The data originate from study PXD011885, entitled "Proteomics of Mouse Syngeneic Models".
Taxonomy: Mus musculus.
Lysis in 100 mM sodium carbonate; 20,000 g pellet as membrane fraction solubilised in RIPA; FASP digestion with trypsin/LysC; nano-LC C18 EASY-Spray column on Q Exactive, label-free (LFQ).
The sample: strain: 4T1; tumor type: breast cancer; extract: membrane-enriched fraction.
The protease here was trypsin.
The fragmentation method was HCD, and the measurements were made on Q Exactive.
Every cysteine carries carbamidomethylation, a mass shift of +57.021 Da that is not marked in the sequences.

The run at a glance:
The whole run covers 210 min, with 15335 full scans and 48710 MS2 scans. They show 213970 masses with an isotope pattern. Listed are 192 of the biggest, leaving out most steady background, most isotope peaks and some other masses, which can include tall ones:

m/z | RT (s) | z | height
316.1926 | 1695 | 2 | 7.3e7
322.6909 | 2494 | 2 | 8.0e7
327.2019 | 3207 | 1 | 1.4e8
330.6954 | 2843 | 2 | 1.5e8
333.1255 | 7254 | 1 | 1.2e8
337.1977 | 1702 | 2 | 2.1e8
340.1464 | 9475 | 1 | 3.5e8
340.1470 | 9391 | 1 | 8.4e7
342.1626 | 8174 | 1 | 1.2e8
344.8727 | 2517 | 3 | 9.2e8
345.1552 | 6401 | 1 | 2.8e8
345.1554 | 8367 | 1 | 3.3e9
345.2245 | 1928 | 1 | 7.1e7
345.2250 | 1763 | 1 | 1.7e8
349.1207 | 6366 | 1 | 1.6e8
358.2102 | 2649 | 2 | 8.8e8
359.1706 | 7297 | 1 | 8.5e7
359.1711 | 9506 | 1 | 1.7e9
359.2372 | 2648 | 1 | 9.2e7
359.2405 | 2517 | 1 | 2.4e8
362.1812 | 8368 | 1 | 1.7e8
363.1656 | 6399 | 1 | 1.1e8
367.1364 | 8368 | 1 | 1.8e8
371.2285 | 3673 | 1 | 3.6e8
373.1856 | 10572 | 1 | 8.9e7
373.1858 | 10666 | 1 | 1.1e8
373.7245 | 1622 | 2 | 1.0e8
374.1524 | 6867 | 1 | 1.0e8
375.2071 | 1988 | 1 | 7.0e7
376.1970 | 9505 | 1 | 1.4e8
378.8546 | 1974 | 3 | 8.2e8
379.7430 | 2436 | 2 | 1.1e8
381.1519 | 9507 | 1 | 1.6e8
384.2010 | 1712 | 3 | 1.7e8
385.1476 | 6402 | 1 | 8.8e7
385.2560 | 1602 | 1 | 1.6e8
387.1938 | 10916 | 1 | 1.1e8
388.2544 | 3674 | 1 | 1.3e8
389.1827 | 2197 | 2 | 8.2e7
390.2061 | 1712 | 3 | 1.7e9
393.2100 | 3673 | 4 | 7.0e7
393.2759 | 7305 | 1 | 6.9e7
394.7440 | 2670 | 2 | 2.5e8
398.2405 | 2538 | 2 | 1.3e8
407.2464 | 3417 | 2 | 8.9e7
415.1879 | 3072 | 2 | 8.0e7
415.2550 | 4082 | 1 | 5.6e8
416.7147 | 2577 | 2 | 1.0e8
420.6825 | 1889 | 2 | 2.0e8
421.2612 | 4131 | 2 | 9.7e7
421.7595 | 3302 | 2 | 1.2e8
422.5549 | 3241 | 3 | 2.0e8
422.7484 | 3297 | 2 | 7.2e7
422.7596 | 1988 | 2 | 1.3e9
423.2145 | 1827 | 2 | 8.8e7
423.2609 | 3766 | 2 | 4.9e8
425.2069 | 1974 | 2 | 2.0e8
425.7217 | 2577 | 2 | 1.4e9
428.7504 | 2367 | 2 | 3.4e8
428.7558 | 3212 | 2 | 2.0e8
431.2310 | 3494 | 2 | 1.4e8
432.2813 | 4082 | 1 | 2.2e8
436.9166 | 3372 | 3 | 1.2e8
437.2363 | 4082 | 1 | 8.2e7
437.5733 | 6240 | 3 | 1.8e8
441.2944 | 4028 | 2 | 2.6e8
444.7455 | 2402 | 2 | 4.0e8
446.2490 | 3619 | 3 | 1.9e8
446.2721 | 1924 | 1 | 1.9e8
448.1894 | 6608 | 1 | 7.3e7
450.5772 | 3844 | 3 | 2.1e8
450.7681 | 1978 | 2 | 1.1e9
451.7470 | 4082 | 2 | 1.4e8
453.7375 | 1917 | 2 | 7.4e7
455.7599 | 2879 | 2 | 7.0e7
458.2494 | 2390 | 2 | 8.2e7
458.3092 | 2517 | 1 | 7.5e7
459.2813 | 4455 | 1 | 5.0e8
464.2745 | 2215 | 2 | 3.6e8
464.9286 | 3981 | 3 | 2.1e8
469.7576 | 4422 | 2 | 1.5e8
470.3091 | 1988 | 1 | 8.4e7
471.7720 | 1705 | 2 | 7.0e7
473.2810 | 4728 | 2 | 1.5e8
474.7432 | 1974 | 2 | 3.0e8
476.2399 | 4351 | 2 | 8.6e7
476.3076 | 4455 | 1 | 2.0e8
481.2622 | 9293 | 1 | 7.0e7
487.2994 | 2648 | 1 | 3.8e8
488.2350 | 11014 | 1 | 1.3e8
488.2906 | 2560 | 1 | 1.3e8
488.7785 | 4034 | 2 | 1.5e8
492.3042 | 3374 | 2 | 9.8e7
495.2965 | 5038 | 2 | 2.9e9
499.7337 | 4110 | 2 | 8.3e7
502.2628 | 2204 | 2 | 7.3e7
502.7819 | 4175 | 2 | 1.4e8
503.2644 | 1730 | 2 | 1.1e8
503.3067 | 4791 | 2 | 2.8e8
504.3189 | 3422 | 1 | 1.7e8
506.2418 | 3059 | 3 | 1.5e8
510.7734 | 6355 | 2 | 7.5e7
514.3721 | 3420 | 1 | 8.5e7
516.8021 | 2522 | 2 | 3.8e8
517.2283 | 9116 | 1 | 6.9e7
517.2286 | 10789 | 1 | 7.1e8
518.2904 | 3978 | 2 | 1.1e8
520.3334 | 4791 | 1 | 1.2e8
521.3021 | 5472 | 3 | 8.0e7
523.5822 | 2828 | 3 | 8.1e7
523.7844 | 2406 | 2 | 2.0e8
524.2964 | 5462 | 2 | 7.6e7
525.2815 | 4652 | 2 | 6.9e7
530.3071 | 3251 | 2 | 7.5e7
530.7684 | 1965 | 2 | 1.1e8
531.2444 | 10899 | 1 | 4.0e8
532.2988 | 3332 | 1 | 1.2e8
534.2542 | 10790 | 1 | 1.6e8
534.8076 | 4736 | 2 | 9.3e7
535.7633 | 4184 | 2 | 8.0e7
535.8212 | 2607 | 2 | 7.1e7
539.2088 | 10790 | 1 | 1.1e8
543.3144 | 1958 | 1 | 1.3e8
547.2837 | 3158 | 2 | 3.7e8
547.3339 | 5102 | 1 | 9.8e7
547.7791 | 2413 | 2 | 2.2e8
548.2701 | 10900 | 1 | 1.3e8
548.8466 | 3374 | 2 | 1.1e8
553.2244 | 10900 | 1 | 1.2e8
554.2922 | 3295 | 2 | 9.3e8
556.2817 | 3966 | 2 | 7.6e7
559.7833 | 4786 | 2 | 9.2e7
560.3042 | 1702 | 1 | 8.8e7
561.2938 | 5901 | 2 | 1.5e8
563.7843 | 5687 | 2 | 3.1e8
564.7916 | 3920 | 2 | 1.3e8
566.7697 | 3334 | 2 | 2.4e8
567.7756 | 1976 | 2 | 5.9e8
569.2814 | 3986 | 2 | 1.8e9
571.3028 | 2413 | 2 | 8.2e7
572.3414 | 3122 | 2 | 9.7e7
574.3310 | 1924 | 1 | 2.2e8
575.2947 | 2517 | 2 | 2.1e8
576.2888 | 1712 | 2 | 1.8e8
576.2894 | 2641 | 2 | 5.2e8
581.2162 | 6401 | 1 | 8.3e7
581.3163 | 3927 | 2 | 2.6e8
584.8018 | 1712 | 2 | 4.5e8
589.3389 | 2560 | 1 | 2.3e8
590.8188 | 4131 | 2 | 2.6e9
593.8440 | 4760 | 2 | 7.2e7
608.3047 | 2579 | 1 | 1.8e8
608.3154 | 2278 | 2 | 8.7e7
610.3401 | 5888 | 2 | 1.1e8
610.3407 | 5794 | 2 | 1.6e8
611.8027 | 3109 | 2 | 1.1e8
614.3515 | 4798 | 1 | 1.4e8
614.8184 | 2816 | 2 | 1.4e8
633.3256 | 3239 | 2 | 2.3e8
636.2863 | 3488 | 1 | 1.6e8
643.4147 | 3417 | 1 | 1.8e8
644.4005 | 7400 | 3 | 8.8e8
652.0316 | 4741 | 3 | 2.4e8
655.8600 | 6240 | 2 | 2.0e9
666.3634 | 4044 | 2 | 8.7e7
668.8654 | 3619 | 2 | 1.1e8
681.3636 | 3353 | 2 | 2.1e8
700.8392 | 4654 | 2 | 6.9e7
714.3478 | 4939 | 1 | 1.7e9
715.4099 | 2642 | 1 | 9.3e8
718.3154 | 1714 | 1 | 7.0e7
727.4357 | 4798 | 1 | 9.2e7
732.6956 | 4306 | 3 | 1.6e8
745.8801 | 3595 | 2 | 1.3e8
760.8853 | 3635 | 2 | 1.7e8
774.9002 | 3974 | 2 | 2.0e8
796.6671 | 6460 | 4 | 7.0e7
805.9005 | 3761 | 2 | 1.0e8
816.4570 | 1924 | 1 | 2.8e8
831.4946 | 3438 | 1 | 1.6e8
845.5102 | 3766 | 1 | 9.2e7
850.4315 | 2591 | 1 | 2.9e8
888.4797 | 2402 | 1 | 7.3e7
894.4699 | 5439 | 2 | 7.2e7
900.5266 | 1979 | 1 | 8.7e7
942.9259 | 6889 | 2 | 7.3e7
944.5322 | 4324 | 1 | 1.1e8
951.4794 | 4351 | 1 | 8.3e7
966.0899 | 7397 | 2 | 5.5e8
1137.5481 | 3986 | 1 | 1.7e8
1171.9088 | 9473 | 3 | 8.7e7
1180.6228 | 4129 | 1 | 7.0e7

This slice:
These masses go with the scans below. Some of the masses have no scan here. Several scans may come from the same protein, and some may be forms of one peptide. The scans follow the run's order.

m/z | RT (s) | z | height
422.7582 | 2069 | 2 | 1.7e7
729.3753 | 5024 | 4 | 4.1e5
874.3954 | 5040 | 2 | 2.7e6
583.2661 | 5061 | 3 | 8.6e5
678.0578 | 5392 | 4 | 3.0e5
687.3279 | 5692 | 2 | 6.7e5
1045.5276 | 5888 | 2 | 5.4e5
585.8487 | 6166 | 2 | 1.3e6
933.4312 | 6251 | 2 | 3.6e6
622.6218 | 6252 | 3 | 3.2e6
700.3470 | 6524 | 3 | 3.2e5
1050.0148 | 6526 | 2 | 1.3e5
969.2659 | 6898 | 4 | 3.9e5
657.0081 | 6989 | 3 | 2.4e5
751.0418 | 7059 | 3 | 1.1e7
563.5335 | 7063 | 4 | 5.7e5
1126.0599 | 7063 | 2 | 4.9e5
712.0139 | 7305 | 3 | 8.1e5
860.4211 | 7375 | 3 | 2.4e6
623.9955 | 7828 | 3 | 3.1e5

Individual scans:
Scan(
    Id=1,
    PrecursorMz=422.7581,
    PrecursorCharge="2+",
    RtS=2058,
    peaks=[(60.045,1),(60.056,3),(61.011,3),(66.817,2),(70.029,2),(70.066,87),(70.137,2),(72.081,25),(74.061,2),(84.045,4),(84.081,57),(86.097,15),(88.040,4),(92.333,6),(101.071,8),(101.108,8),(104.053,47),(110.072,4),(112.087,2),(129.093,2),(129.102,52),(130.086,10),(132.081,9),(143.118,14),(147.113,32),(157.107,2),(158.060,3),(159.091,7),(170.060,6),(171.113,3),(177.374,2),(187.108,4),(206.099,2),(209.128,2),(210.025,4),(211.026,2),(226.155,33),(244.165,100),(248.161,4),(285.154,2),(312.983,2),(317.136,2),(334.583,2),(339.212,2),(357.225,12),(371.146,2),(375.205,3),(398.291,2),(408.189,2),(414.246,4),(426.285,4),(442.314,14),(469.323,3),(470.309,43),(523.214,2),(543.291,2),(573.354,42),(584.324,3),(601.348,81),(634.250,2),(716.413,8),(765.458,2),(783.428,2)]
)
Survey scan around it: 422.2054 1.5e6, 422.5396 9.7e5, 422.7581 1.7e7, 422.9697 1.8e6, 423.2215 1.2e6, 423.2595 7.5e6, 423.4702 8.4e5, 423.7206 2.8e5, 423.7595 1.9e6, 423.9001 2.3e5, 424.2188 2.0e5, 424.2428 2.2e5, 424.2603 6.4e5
Candidate: RVTIMPK
Posterior probability: 95%
Protein: Histone H3.2 (H3c2, P84228) (or a close relative)
Interpreted peaks: 244.165 (y2) | 70.066 (imm(P)) | 601.348 (b5) | 84.081 (imm(K-NH3)) | 129.102 (y1-H2O) | 104.053 (imm(M)) | 470.309 (b4) | 573.354 (a5) | 226.155 (y2-H2O) | 147.113 (y1) | 72.081 (imm(V)) | 86.097 (imm(L/I)) | 442.314 (a4) | 357.225 (b3) | 130.086 (y1-NH3) | 101.108 (imm(K)) | 414.246 (parent-NH3^2+) | 375.205 (y3) | 584.324 (b5-NH3) | 112.087 (imm(R-NH3)) | 339.212 (b3-H2O) | 74.061 (imm(T))

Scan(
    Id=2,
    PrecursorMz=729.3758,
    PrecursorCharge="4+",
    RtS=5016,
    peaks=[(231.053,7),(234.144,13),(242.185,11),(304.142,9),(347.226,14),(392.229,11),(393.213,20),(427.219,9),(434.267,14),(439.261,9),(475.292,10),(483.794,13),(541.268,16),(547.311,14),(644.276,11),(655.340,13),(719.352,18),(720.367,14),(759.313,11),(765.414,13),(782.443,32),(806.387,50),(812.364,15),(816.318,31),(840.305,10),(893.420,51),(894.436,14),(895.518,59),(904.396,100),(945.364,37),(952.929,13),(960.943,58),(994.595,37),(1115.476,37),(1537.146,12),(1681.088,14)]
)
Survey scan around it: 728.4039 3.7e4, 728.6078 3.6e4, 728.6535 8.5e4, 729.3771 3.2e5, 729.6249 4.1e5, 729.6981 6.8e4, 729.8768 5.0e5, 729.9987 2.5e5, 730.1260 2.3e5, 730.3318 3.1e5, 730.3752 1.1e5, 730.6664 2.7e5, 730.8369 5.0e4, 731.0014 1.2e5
Candidate: IKPVTENLVLPSHTGFCQSSGDEALSK
Posterior probability: 90%
Protein: Transcriptional regulator ATRX (Atrx, Q61687)
Interpreted peaks: 904.396 (y17^2+) | 895.518 (b8) | 960.943 (y18^2+) | 893.420 (y9) | 806.387 (y8) | 994.595 (b9) | 782.443 (b7) | 719.352 (y7) | 812.364 (y15^2+) | 547.311 (y5) | 347.226 (y3) | 894.436 (b25^3+) | 234.144 (y2) | 765.414 (b7-NH3) | 242.185 (b2) | 427.219 (int(PVTE)) | 439.261 (b8-H2O^2+)

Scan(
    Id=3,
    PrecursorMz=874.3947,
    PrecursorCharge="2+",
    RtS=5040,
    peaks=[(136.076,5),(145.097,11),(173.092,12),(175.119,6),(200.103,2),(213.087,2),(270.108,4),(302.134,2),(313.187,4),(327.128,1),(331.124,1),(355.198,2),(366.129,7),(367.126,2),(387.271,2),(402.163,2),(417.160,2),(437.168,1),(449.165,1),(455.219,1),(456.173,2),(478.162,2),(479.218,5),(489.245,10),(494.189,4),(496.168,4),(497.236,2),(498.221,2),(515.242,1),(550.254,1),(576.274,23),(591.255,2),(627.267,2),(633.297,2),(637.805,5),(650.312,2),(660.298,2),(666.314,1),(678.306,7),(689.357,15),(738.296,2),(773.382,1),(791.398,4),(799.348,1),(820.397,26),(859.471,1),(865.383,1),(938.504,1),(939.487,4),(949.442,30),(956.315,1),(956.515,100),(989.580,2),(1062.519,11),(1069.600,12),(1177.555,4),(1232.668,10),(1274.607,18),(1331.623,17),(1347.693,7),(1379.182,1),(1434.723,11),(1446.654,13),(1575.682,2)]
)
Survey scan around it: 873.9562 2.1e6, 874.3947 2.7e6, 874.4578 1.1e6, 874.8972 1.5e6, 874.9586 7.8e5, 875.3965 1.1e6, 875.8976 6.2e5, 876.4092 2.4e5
Candidate: TAEDGPDLEMLSGQER
Posterior probability: 99%
Protein: Peptidyl-prolyl cis-trans isomerase FKBP8 (Fkbp8, O35465)
Interpreted peaks: 949.442 (y8) | 820.397 (y7) | 576.274 (y5) | 1274.607 (y11) | 1331.623 (y12) | 689.357 (y6) | 1446.654 (y13) | 173.092 (b2) | 1062.519 (y9) | 145.097 (a2) | 489.245 (y4) | 175.119 (y1) | 637.805 (y11^2+) | 270.108 (int(DGP)) | 1177.555 (y10) | 213.087 (int(PD)) | 302.134 (b3) | 1575.682 (y14) | 456.173 (b5-H2O) | 402.163 (int(SGQE)) | 417.160 (b4) | 865.383 (parent-H2O^2+) | 666.314 (y12^2+) | 799.348 (b8)
Likely interfering peptide: IAQSDYIPTQQDVLR, 2+, precursor 873.96. Ions: 313.187 (b3) | 387.271 (y3) | 515.242 (b5) | 678.306 (b6) | 791.398 (b7) | 956.515 (y8) | 1069.600 (y9) | 1232.668 (y10) | 1347.693 (y11) | 1434.723 (y12)

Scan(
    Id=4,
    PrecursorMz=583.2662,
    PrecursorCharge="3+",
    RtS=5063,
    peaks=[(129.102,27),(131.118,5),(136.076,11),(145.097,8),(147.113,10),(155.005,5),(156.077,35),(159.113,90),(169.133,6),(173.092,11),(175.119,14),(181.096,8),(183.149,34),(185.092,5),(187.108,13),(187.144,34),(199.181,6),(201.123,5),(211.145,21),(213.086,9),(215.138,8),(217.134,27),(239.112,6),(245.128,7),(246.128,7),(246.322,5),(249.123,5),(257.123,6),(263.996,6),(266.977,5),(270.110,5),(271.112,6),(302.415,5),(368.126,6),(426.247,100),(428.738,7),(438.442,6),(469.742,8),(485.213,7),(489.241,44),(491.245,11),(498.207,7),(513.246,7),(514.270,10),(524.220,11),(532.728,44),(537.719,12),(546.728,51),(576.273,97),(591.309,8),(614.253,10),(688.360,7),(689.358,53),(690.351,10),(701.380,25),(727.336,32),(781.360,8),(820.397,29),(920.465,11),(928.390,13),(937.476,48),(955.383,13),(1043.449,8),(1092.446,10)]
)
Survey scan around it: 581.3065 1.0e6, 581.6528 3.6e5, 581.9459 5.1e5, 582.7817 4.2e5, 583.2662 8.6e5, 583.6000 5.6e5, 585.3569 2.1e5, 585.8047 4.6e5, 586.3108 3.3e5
The same neutral mass as scan 3, at another charge and at about the same time. Recurring here: scan 3's b2, y1, y4, y5, y6 and y7.
Candidate: TAEDGPDLEMLSGQER
Posterior probability: 90%
Protein: Peptidyl-prolyl cis-trans isomerase FKBP8 (Fkbp8, O35465)
Interpreted peaks: 576.273 (y5) | 689.358 (y6) | 489.241 (y4) | 820.397 (y7) | 175.119 (y1) | 928.390 (b9) | 173.092 (b2) | 145.097 (a2) | 270.110 (int(DGP))

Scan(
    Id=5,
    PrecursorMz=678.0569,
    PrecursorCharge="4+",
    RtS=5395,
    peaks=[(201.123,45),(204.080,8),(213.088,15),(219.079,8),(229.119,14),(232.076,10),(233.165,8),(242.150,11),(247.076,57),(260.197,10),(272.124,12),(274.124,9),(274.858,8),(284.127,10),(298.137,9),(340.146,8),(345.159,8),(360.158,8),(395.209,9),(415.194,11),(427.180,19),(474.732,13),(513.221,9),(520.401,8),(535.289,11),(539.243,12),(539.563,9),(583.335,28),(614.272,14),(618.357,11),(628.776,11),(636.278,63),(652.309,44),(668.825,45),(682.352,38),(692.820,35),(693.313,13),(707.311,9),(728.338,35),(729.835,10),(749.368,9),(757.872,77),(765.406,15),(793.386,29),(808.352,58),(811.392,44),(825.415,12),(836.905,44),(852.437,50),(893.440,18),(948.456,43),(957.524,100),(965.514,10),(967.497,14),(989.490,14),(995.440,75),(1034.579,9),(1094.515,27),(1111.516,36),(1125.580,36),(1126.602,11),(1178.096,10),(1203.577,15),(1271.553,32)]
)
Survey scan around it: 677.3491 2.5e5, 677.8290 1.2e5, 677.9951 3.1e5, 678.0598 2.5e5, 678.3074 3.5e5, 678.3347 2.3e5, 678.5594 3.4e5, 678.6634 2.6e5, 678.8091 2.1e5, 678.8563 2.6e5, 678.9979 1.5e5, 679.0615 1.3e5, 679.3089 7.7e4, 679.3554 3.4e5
Candidate: GSHLQEIDDVCAICYHEFTTSAR
Posterior probability: 99%
Protein: E3 ubiquitin-protein ligase RNF139 (Rnf139, Q7TMV1)
Interpreted peaks: 995.440 (b9) | 636.278 (y10^2+) | 808.352 (y13^2+) | 201.123 (int(ID-CO)) | 652.309 (b6) | 811.392 (y7) | 948.456 (y8) | 682.352 (y6) | 1111.516 (y9) | 692.820 (y11^2+) | 728.338 (y12^2+) | 1271.553 (y10) | 793.386 (y7-H2O) | 1094.515 (b10) | 229.119 (int(ID)) | 474.732 (y8^2+) | 539.243 (y13^3+) | 535.289 (y5) | 242.150 (int(LQ)) | 232.076 (int(CA)) | 395.209 (b4) | 274.124 (int(IC)) | 204.080 (int(CA-CO)) | 345.159 (int(CAI))

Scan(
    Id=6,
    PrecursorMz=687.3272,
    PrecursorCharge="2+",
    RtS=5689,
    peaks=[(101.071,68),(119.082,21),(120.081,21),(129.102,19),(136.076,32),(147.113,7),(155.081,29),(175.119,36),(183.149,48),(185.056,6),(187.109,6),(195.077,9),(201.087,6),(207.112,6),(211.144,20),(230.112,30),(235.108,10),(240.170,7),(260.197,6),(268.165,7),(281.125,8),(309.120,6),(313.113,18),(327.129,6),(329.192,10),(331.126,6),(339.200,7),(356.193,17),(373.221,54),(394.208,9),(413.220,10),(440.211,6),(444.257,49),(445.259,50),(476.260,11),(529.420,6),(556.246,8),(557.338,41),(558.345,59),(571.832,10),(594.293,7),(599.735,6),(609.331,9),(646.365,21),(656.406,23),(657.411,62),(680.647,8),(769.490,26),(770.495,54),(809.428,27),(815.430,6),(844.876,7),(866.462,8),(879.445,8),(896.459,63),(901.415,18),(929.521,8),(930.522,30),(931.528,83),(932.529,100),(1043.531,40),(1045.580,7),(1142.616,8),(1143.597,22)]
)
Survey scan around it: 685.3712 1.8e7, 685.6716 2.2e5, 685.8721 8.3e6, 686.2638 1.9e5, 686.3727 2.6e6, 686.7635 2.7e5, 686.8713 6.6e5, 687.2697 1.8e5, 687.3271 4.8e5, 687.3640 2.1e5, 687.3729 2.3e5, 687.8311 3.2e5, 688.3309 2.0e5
Candidate: DSQFSYAVFGPR
Posterior probability: 99%
Protein: Immunoglobulin superfamily member 8 (Igsf8, Q8R366)
Interpreted peaks: 101.071 (imm(Q)) | 896.459 (y8) | 1043.531 (y9) | 175.119 (y1) | 136.076 (imm(Y)) | 809.428 (y7) | 646.365 (y6) | 120.081 (imm(F)) | 313.113 (b3-H2O) | 476.260 (y4) | 329.192 (y3) | 331.126 (b3) | 185.056 (b2-H2O)

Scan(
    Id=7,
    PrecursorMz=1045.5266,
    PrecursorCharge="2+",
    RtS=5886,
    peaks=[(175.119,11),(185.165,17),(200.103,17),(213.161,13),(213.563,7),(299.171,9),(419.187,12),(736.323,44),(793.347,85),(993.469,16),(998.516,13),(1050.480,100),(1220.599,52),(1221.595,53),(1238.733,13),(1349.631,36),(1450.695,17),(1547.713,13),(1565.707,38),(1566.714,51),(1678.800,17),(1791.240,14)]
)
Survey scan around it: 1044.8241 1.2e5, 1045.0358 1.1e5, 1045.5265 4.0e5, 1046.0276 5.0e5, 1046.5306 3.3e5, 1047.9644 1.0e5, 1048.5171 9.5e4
Candidate: LVAQLDTEGIGSLGPGYEDR
Posterior probability: 99%
Protein: Immunoglobulin superfamily member 8 (Igsf8, Q8R366)
Interpreted peaks: 1050.480 (y10) | 793.347 (y7) | 1221.595 (y12 M+1) | 1220.599 (y12) | 1566.714 (y15 M+1) | 736.323 (y6) | 1565.707 (y15) | 1349.631 (y13) | 200.103 (int(AQ)) | 1678.800 (y16) | 1450.695 (y14) | 185.165 (a2) | 993.469 (y9) | 1547.713 (y15-H2O) | 213.161 (b2) | 419.187 (y3) | 175.119 (y1) | 299.171 (int(VAQ))

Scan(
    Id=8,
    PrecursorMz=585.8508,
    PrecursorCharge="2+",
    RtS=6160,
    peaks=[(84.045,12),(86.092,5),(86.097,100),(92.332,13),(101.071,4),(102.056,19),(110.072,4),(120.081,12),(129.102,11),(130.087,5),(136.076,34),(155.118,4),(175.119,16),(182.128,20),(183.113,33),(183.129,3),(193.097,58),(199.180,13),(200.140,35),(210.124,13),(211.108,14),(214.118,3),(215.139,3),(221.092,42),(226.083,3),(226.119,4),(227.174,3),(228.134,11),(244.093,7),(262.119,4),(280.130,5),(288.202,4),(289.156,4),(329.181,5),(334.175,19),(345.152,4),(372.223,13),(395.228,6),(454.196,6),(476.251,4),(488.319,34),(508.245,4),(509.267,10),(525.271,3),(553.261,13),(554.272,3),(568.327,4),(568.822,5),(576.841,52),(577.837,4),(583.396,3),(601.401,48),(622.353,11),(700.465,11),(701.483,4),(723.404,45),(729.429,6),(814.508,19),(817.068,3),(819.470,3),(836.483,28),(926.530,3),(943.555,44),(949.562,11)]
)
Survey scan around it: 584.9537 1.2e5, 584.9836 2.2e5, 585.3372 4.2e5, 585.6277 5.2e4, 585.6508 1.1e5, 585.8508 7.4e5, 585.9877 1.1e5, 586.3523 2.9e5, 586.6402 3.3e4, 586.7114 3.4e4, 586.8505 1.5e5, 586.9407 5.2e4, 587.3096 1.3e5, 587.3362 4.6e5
Candidate: QVENVLSLLR
Posterior probability: 90%
Protein: Adenine nucleotide translocase lysine N-methyltransferase (Antkmt, Q501J2)
Interpreted peaks: 86.097 (imm(L/I)) | 576.841 (parent-H2O^2+) | 601.401 (y5) | 943.555 (y8) | 200.140 (a2) | 488.319 (y4) | 814.508 (y7) | 102.056 (imm(E)) | 175.119 (y1) | 211.108 (b2-NH3) | 210.124 (b2-H2O) | 553.261 (b5-NH3) | 199.180 (int(LL-CO)) | 84.045 (imm(E-H2O)) | 700.465 (y6) | 228.134 (b2) | 244.093 (int(EN)) | 454.196 (b4-NH3) | 329.181 (a3) | 288.202 (y2) | 101.071 (a1) | 926.530 (y8-NH3) | 226.083 (int(EN-H2O)) | 214.118 (int(NV)) | 583.396 (y5-H2O) | 227.174 (int(LL))

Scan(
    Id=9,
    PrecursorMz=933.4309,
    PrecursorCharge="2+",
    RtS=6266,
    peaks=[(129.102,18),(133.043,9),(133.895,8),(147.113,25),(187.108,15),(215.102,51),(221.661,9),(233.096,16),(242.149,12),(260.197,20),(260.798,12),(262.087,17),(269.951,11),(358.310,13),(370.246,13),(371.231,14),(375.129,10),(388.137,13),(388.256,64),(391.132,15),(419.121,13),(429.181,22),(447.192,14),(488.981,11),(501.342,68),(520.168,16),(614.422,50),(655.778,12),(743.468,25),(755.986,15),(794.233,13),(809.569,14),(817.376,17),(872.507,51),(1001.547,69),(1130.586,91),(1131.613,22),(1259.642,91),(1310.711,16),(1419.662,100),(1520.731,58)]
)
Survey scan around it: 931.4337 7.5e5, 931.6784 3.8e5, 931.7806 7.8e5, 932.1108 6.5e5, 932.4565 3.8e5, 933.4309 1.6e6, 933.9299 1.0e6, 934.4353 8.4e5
Candidate: VDMTCEEEEELLQLK
Posterior probability: 99%
Protein: Peptidyl-prolyl cis-trans isomerase FKBP8 (Fkbp8, O35465)
Interpreted peaks: 1419.662 (y11) | 1259.642 (y10) | 1130.586 (y9) | 1001.547 (y8) | 501.342 (y4) | 388.256 (y3) | 1520.731 (y12) | 872.507 (y7) | 215.102 (b2) | 614.422 (y5) | 743.468 (y6) | 147.113 (y1) | 429.181 (b4-H2O) | 260.197 (y2) | 129.102 (y1-H2O) | 262.087 (int(TC)) | 817.376 (y13-H2O^2+) | 233.096 (int(MT)) | 520.168 (int(TCEE)) | 187.108 (a2) | 447.192 (b4) | 371.231 (y3-NH3) | 370.246 (y3-H2O) | 388.137 (int(EEE)) | 419.121 (int(CEE)) | 242.149 (int(LQ)) | 133.043 (imm(C(cam)))

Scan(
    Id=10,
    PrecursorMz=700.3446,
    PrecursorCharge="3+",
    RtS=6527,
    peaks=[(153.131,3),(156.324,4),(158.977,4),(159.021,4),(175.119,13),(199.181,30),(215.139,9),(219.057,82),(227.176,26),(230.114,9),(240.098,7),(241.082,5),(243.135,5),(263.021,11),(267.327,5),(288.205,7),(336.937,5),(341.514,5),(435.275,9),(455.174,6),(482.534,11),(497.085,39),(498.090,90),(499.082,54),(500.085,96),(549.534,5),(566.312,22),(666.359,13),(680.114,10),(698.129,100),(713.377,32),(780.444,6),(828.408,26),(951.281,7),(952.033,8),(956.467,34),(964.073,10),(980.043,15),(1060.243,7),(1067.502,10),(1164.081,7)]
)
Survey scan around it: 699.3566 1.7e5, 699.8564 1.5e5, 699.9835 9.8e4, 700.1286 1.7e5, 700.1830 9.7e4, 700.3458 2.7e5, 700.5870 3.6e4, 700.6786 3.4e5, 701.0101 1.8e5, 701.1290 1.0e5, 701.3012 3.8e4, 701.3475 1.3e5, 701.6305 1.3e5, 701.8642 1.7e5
Candidate: LLETTAEEQQQDFMFLR
Posterior probability: 99%
Protein: tRNA methyltransferase 10 homolog C (Trmt10c, Q3UFY8)
Interpreted peaks: 956.467 (y7) | 713.377 (y5) | 199.181 (a2) | 828.408 (y6) | 227.176 (b2) | 566.312 (y4) | 175.119 (y1) | 1067.502 (y8-NH3) | 435.275 (y3) | 288.205 (y2)

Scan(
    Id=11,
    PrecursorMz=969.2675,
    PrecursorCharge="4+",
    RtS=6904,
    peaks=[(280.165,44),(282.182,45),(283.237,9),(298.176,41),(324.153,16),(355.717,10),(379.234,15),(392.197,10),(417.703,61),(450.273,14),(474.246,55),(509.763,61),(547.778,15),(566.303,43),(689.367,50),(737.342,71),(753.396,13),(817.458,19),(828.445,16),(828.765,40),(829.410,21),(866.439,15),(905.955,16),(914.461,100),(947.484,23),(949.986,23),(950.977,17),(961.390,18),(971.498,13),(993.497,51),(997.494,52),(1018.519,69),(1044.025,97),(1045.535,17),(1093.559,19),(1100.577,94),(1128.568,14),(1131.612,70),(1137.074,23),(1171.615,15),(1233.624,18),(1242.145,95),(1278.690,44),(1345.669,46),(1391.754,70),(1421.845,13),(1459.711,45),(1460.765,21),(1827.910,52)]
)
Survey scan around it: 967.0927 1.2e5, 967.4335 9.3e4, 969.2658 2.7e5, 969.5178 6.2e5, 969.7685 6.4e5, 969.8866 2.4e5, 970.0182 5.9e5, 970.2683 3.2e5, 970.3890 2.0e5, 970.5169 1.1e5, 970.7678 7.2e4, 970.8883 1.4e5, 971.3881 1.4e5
Candidate: IFPPESSAPAPLALPLSVTSAPTAVNSSAPADKPLSNMK
Posterior probability: 90%
Protein: Poly [ADP-ribose] polymerase (Parp1, Q921K2)
Interpreted peaks: 914.461 (y18^2+) | 1044.025 (y21^2+) | 1242.145 (y25^2+) | 1100.577 (y10) | 1391.754 (b14) | 997.494 (b10) | 1827.910 (y18) | 993.497 (y20^2+) | 689.367 (y6) | 1345.669 (y13) | 1459.711 (y14) | 282.182 (int(APL)) | 1278.690 (b13) | 280.165 (int(PLS-H2O)) | 566.303 (b5-H2O) | 298.176 (int(PLS)) | 1137.074 (y23^2+) | 949.986 (y19^2+) | 829.410 (b8) | 1093.559 (y22^2+) | 817.458 (y7) | 1233.624 (y25-NH3^2+) | 905.955 (y18-NH3^2+) | 324.153 (int(PPE)) | 828.445 (y25^3+) | 1171.615 (y11) | 379.234 (int(PAPL)) | 450.273 (int(PAPLA)) | 1128.568 (y23-NH3^2+) | 392.197 (y3)

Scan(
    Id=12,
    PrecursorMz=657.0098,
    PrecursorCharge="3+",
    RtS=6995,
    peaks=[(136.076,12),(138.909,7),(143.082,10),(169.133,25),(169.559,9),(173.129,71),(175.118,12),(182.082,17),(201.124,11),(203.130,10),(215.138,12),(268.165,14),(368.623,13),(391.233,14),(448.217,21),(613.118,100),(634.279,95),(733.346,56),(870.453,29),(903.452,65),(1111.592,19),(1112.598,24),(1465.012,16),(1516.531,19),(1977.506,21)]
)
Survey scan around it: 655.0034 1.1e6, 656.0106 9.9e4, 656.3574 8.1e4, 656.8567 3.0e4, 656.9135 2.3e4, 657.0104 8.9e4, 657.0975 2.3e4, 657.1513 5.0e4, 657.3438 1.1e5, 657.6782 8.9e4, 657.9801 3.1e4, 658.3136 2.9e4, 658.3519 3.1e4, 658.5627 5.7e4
Candidate: FPLPTWQPVAVVGEGTDR
Posterior probability: 90%
Protein: Adenine nucleotide translocase lysine N-methyltransferase (Antkmt, Q501J2)
Interpreted peaks: 634.279 (y6) | 903.452 (y9) | 733.346 (y7) | 870.453 (b7) | 448.217 (y4) | 268.165 (int(PVA)) | 175.118 (y1)

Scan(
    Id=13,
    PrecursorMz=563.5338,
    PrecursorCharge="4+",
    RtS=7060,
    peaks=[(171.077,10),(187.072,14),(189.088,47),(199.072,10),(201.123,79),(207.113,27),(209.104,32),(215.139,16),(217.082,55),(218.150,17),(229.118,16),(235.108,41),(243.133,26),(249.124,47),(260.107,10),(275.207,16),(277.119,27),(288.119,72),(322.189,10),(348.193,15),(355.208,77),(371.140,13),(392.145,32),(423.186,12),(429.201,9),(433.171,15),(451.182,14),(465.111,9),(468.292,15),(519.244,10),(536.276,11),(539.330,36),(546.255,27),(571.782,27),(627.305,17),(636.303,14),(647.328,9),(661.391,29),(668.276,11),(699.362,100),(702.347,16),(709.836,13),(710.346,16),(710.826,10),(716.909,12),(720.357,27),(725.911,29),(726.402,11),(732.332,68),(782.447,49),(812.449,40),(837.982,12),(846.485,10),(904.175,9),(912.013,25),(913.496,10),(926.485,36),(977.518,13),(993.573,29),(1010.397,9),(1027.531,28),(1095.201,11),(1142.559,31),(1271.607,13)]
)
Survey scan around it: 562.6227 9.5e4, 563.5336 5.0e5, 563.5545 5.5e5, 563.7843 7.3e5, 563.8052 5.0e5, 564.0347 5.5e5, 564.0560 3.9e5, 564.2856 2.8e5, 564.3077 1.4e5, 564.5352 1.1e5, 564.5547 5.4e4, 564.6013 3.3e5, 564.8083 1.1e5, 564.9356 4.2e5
Candidate: SEAYLVGLFEDTNLCAIHAK
Posterior probability: 99%
Protein: Histone H3.2 (H3c2, P84228) (or a close relative)
Interpreted peaks: 699.362 (y6) | 201.123 (y2-NH3) | 355.208 (y3) | 288.119 (b3) | 217.082 (b2) | 189.088 (a2) | 249.124 (int(FE-CO)) | 235.108 (int(AY)) | 812.449 (y7) | 539.330 (y5) | 926.485 (y8) | 392.145 (int(FED)) | 209.104 (int(HA)) | 1142.559 (y10) | 1027.531 (y9) | 546.255 (b5-H2O) | 720.357 (b7) | 277.119 (int(FE)) | 207.113 (int(AY-CO)) | 571.782 (y10^2+) | 218.150 (y2) | 627.305 (y11-H2O^2+) | 702.347 (b7-H2O) | 348.193 (int(AYL)) | 468.292 (y4) | 433.171 (b4-H2O) | 636.303 (y11^2+) | 451.182 (b4) | 1271.607 (y11) | 709.836 (y12^2+) | 423.186 (a4) | 322.189 (int(AIH)) | 199.072 (b2-H2O)

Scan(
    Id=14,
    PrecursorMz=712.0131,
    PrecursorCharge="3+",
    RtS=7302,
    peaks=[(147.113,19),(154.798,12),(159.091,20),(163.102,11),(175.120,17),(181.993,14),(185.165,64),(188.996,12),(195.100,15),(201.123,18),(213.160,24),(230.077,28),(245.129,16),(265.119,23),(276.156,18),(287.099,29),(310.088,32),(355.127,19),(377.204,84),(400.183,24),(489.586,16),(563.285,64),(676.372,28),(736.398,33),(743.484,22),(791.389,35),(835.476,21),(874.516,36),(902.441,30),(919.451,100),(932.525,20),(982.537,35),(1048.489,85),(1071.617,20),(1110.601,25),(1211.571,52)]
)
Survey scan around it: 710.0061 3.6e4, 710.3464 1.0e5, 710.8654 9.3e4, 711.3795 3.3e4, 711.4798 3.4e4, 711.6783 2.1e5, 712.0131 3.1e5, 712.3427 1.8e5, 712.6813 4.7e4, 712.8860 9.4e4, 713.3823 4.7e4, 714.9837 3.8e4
Candidate: no confident match

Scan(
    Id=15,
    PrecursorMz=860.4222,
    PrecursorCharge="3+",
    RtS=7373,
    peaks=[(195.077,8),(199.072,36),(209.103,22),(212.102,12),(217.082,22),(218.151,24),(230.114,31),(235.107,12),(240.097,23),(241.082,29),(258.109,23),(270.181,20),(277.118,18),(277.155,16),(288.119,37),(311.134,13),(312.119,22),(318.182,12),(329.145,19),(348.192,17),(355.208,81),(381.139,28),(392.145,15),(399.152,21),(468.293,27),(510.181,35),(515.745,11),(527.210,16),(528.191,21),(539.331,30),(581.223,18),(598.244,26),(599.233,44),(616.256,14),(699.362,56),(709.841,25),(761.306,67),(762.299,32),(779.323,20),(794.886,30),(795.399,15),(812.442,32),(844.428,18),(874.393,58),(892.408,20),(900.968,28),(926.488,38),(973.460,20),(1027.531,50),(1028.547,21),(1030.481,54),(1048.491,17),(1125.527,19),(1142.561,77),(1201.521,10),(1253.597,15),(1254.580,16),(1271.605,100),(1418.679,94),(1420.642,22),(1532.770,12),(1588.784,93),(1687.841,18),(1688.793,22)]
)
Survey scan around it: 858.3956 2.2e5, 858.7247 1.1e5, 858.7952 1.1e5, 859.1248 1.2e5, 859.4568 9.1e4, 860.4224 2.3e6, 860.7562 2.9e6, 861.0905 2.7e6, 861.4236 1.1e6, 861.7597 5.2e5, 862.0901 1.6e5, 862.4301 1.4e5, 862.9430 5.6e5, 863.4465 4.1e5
Compared with scan 13, this peptide measures about 328.14 Da heavier. Recurring here: scan 13's y5, y6, y7, y8, y9, y10, y11 and y12^2+. Moved by the same mass: that scan's b3 to 616.256 (b6 here), b4 to 779.323 (b7 here), b7 to 1048.491 (b10 here).
Candidate: QEASEAYLVGLFEDTNLCAIHAK
Posterior probability: 99%
Protein: Histone H3.2 (H3c2, P84228) (or a close relative)
Interpreted peaks: 1271.605 (y11) | 1418.679 (y12) | 1588.784 (y14) | 355.208 (y3) | 1142.561 (y10) | 761.306 (b7-H2O) | 874.393 (b8-H2O) | 699.362 (y6) | 1030.481 (b10-H2O) | 1027.531 (y9) | 599.233 (b6-NH3) | 926.488 (y8) | 288.119 (int(EAS)) | 199.072 (int(SE-H2O)) | 762.299 (b7-NH3) | 812.442 (y7) | 230.114 (a2) | 794.886 (y14^2+) | 539.331 (y5) | 241.082 (b2-NH3) | 900.968 (y16^2+) | 468.293 (y4) | 598.244 (b6-H2O) | 709.841 (y12^2+) | 218.151 (y2) | 258.109 (b2) | 240.097 (b2-H2O) | 209.103 (int(HA)) | 217.082 (int(SE)) | 312.119 (b3-NH3) | 399.152 (b4-NH3) | 528.191 (b5-NH3) | 973.460 (b9-H2O) | 270.181 (int(LVG)) | 779.323 (b7) | 892.408 (b8) | 329.145 (b3) | 1125.527 (y10-NH3) | 844.428 (y15^2+) | 277.118 (int(FE)) | 1687.841 (y15) | 348.192 (int(AYL)) | 1048.491 (b10) | 277.155 (int(YL)) | 527.210 (b5-H2O) | 1254.580 (y11-NH3) | 1253.597 (y11-H2O) | 392.145 (int(FED)) | 616.256 (b6) | 311.134 (b3-H2O) | 235.107 (int(AY)) | 318.182 (int(GLF))

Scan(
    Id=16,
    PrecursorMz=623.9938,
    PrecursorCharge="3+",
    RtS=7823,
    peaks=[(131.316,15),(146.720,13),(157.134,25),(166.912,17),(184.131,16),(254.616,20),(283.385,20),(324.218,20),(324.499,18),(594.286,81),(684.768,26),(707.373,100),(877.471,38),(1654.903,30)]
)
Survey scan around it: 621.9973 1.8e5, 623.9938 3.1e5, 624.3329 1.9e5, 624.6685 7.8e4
Candidate: ALFGVYDNIGILGNFEK
Posterior probability: 60%
Alternative assignments: another sequence or form - 40%
Protein: Large ribosomal subunit protein mL51 (Mrpl51, Q9CPY1), if the peptide is right
Interpreted peaks: 707.373 (y6) | 594.286 (y5) | 877.471 (y8) | 157.134 (a2)

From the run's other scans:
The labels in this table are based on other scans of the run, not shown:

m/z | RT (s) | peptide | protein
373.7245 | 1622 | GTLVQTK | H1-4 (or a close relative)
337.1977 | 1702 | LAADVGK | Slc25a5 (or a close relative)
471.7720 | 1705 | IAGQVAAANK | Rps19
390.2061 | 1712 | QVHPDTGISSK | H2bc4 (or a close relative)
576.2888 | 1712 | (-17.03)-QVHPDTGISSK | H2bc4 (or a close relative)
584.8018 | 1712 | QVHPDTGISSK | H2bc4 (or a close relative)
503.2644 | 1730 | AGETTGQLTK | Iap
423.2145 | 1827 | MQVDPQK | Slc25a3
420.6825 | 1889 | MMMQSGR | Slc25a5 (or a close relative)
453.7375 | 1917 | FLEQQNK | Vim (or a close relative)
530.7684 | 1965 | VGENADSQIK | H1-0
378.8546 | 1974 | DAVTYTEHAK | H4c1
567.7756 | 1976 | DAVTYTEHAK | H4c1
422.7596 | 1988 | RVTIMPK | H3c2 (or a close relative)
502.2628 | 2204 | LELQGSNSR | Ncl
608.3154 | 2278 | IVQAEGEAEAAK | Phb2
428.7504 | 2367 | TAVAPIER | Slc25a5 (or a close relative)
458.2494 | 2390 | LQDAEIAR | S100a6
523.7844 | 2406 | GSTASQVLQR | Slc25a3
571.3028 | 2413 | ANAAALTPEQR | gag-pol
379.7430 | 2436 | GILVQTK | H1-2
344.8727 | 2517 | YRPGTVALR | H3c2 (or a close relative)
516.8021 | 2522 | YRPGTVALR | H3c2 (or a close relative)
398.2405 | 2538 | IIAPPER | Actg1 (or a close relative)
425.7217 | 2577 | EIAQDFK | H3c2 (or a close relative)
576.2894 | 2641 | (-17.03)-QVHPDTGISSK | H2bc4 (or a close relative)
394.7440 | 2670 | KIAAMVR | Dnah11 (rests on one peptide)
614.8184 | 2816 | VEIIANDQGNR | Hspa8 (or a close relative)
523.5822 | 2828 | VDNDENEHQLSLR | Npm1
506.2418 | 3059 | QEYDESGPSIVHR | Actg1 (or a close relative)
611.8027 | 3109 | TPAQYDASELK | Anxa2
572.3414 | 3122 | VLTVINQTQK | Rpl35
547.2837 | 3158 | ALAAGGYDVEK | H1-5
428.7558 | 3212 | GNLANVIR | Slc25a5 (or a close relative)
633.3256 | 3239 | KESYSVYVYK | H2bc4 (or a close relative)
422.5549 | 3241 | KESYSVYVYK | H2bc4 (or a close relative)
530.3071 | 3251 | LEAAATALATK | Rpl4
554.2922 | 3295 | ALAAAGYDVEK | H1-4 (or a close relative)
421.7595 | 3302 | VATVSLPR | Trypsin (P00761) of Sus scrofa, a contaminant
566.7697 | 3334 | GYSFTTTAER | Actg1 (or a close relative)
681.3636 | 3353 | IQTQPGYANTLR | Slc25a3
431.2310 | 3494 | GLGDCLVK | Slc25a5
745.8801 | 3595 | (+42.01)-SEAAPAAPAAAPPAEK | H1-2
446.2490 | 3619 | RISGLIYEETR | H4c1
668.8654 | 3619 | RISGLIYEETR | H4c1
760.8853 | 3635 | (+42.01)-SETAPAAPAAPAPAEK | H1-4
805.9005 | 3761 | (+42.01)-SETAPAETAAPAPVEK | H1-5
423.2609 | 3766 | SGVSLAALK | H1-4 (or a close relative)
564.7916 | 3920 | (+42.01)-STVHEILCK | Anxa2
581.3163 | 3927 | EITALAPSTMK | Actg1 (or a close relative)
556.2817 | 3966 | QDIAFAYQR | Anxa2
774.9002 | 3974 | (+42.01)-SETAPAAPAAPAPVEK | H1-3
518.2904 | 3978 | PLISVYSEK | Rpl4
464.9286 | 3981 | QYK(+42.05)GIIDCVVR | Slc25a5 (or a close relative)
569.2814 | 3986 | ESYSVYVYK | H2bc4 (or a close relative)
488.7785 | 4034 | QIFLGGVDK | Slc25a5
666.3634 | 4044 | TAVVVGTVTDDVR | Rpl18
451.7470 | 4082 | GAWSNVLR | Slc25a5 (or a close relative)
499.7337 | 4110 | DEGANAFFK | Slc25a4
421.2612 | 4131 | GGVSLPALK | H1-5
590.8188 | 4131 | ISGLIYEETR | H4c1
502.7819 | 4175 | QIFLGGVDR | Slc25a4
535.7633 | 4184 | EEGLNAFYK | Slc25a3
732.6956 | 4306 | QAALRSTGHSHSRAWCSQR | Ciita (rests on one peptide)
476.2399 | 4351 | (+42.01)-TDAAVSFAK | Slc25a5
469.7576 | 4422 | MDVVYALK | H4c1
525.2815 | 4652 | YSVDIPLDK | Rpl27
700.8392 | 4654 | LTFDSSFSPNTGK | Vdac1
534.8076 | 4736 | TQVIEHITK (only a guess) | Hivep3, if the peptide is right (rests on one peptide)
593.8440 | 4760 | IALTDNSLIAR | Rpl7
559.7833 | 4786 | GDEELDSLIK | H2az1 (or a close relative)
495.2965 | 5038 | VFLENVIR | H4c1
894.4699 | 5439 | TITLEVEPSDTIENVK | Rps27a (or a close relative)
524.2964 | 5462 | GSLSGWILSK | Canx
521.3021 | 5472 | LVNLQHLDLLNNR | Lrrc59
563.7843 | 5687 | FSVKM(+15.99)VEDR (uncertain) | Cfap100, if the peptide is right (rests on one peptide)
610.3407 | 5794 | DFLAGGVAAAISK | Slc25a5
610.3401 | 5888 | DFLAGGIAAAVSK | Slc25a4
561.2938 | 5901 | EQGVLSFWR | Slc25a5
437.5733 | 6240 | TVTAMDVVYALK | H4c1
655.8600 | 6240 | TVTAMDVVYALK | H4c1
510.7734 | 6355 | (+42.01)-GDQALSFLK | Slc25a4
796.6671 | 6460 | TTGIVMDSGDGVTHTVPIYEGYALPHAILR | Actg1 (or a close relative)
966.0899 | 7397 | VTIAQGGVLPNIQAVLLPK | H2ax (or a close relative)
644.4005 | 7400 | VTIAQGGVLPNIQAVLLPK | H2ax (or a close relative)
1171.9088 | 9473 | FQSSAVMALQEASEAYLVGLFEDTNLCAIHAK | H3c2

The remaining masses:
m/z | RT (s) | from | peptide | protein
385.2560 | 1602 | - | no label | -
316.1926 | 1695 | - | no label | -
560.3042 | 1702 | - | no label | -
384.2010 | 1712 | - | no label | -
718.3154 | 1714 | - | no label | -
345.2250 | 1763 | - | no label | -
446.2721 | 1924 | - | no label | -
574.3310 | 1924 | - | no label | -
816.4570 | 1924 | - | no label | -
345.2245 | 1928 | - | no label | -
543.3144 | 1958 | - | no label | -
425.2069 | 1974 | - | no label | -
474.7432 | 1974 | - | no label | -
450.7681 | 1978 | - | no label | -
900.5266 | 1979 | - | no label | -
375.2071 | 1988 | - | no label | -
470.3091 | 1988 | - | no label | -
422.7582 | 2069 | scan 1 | RVTIMPK | H3c2 (or a close relative)
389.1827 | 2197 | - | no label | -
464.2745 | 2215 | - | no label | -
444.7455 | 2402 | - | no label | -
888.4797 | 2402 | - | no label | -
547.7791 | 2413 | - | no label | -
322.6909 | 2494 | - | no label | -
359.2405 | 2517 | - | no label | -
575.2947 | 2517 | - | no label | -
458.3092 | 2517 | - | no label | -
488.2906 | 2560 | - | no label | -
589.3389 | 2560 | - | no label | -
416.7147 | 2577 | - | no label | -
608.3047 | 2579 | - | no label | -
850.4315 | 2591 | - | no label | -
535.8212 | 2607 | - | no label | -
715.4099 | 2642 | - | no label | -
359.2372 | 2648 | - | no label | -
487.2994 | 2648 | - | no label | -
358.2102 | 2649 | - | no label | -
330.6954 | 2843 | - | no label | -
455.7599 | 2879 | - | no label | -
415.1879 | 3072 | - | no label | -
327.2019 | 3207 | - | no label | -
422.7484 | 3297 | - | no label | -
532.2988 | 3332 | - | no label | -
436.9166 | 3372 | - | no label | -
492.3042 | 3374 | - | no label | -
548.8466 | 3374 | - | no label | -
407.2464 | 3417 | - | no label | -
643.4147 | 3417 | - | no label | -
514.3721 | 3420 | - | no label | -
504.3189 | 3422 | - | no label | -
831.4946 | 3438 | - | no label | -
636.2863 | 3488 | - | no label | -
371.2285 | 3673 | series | likely a PEG-type polymer or detergent, in a series 44.026 Da apart in neutral mass | -
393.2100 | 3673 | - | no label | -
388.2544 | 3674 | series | likely a PEG-type polymer or detergent, in a series 44.026 Da apart in neutral mass | -
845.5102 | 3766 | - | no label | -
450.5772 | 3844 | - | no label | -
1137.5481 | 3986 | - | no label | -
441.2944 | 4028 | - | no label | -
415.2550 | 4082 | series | likely a PEG-type polymer or detergent, in a series 44.026 Da apart in neutral mass | -
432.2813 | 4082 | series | likely a PEG-type polymer or detergent, in a series 44.026 Da apart in neutral mass | -
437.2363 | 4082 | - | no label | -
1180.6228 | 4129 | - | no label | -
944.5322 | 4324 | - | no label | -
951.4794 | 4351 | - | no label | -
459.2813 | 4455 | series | likely a PEG-type polymer or detergent, in a series 44.026 Da apart in neutral mass | -
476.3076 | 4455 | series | likely a PEG-type polymer or detergent, in a series 44.026 Da apart in neutral mass | -
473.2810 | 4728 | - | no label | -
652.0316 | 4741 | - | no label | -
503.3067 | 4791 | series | likely a PEG-type polymer or detergent, in a series 44.026 Da apart in neutral mass | -
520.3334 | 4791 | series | likely a PEG-type polymer or detergent, in a series 44.026 Da apart in neutral mass | -
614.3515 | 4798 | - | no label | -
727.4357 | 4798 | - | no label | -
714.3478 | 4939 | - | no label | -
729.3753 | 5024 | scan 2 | IKPVTENLVLPSHTGFCQSSGDEALSK | Atrx
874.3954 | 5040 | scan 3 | TAEDGPDLEMLSGQER | Fkbp8
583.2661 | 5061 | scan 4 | TAEDGPDLEMLSGQER | Fkbp8
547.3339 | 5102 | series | likely a PEG-type polymer or detergent, in a series 44.026 Da apart in neutral mass | -
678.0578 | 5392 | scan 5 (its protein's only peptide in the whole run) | GSHLQEIDDVCAICYHEFTTSAR | Rnf139 (rests on one peptide)
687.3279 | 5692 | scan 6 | DSQFSYAVFGPR | Igsf8
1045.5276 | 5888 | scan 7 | LVAQLDTEGIGSLGPGYEDR | Igsf8
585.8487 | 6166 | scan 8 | QVENVLSLLR | Antkmt
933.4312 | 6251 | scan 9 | VDMTCEEEEELLQLK | Fkbp8
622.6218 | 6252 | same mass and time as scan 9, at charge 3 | VDMTCEEEEELLQLK | Fkbp8
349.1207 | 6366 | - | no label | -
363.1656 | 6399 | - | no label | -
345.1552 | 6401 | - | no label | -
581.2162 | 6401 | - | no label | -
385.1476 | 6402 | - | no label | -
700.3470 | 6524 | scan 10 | LLETTAEEQQQDFMFLR | Trmt10c
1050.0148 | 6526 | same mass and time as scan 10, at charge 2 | LLETTAEEQQQDFMFLR | Trmt10c
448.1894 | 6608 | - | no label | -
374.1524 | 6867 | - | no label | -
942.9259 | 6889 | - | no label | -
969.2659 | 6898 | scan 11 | IFPPESSAPAPLALPLSVTSAPTAVNSSAPADKPLSNMK | Parp1
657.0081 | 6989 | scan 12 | FPLPTWQPVAVVGEGTDR | Antkmt
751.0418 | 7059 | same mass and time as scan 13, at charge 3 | SEAYLVGLFEDTNLCAIHAK | H3c2 (or a close relative)
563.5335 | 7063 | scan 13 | SEAYLVGLFEDTNLCAIHAK | H3c2 (or a close relative)
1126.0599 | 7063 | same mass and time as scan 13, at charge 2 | SEAYLVGLFEDTNLCAIHAK | H3c2 (or a close relative)
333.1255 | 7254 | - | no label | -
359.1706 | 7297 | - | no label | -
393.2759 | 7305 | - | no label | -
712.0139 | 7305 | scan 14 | no label | -
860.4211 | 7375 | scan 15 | QEASEAYLVGLFEDTNLCAIHAK | H3c2 (or a close relative)
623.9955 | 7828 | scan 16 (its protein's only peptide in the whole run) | ALFGVYDNIGILGNFEK (uncertain) | Mrpl51, if the peptide is right (rests on one peptide)
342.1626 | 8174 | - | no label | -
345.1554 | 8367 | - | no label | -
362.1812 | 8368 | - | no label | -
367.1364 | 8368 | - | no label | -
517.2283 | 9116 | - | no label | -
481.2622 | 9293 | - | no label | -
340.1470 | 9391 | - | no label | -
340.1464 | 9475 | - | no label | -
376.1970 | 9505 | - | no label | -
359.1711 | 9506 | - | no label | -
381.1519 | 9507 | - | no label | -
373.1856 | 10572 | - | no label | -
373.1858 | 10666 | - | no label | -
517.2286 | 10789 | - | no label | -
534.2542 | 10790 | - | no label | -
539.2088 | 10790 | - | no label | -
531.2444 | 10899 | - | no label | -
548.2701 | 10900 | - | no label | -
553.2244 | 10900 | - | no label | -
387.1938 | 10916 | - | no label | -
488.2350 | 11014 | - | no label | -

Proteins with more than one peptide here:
- Scans 1, 13 and 15: 3 peptides of Histone H3.2 (H3c2, P84228). These scans cover residues 94-123 of its 136 residues. Each could also come from a close relative.
- Scans 3, 4 and 9: 2 peptides of Peptidyl-prolyl cis-trans isomerase FKBP8 (Fkbp8, O35465). These scans cover residues 192-207 and 247-261 of its 402 residues.
- Scans 6 and 7: 2 peptides of Immunoglobulin superfamily member 8 (Igsf8, Q8R366). These scans cover residues 81-92 and 356-375 of its 611 residues.
- Scans 8 and 12: 2 peptides of Adenine nucleotide translocase lysine N-methyltransferase (Antkmt, Q501J2). These scans cover residues 64-73 and 176-193 of its 229 residues.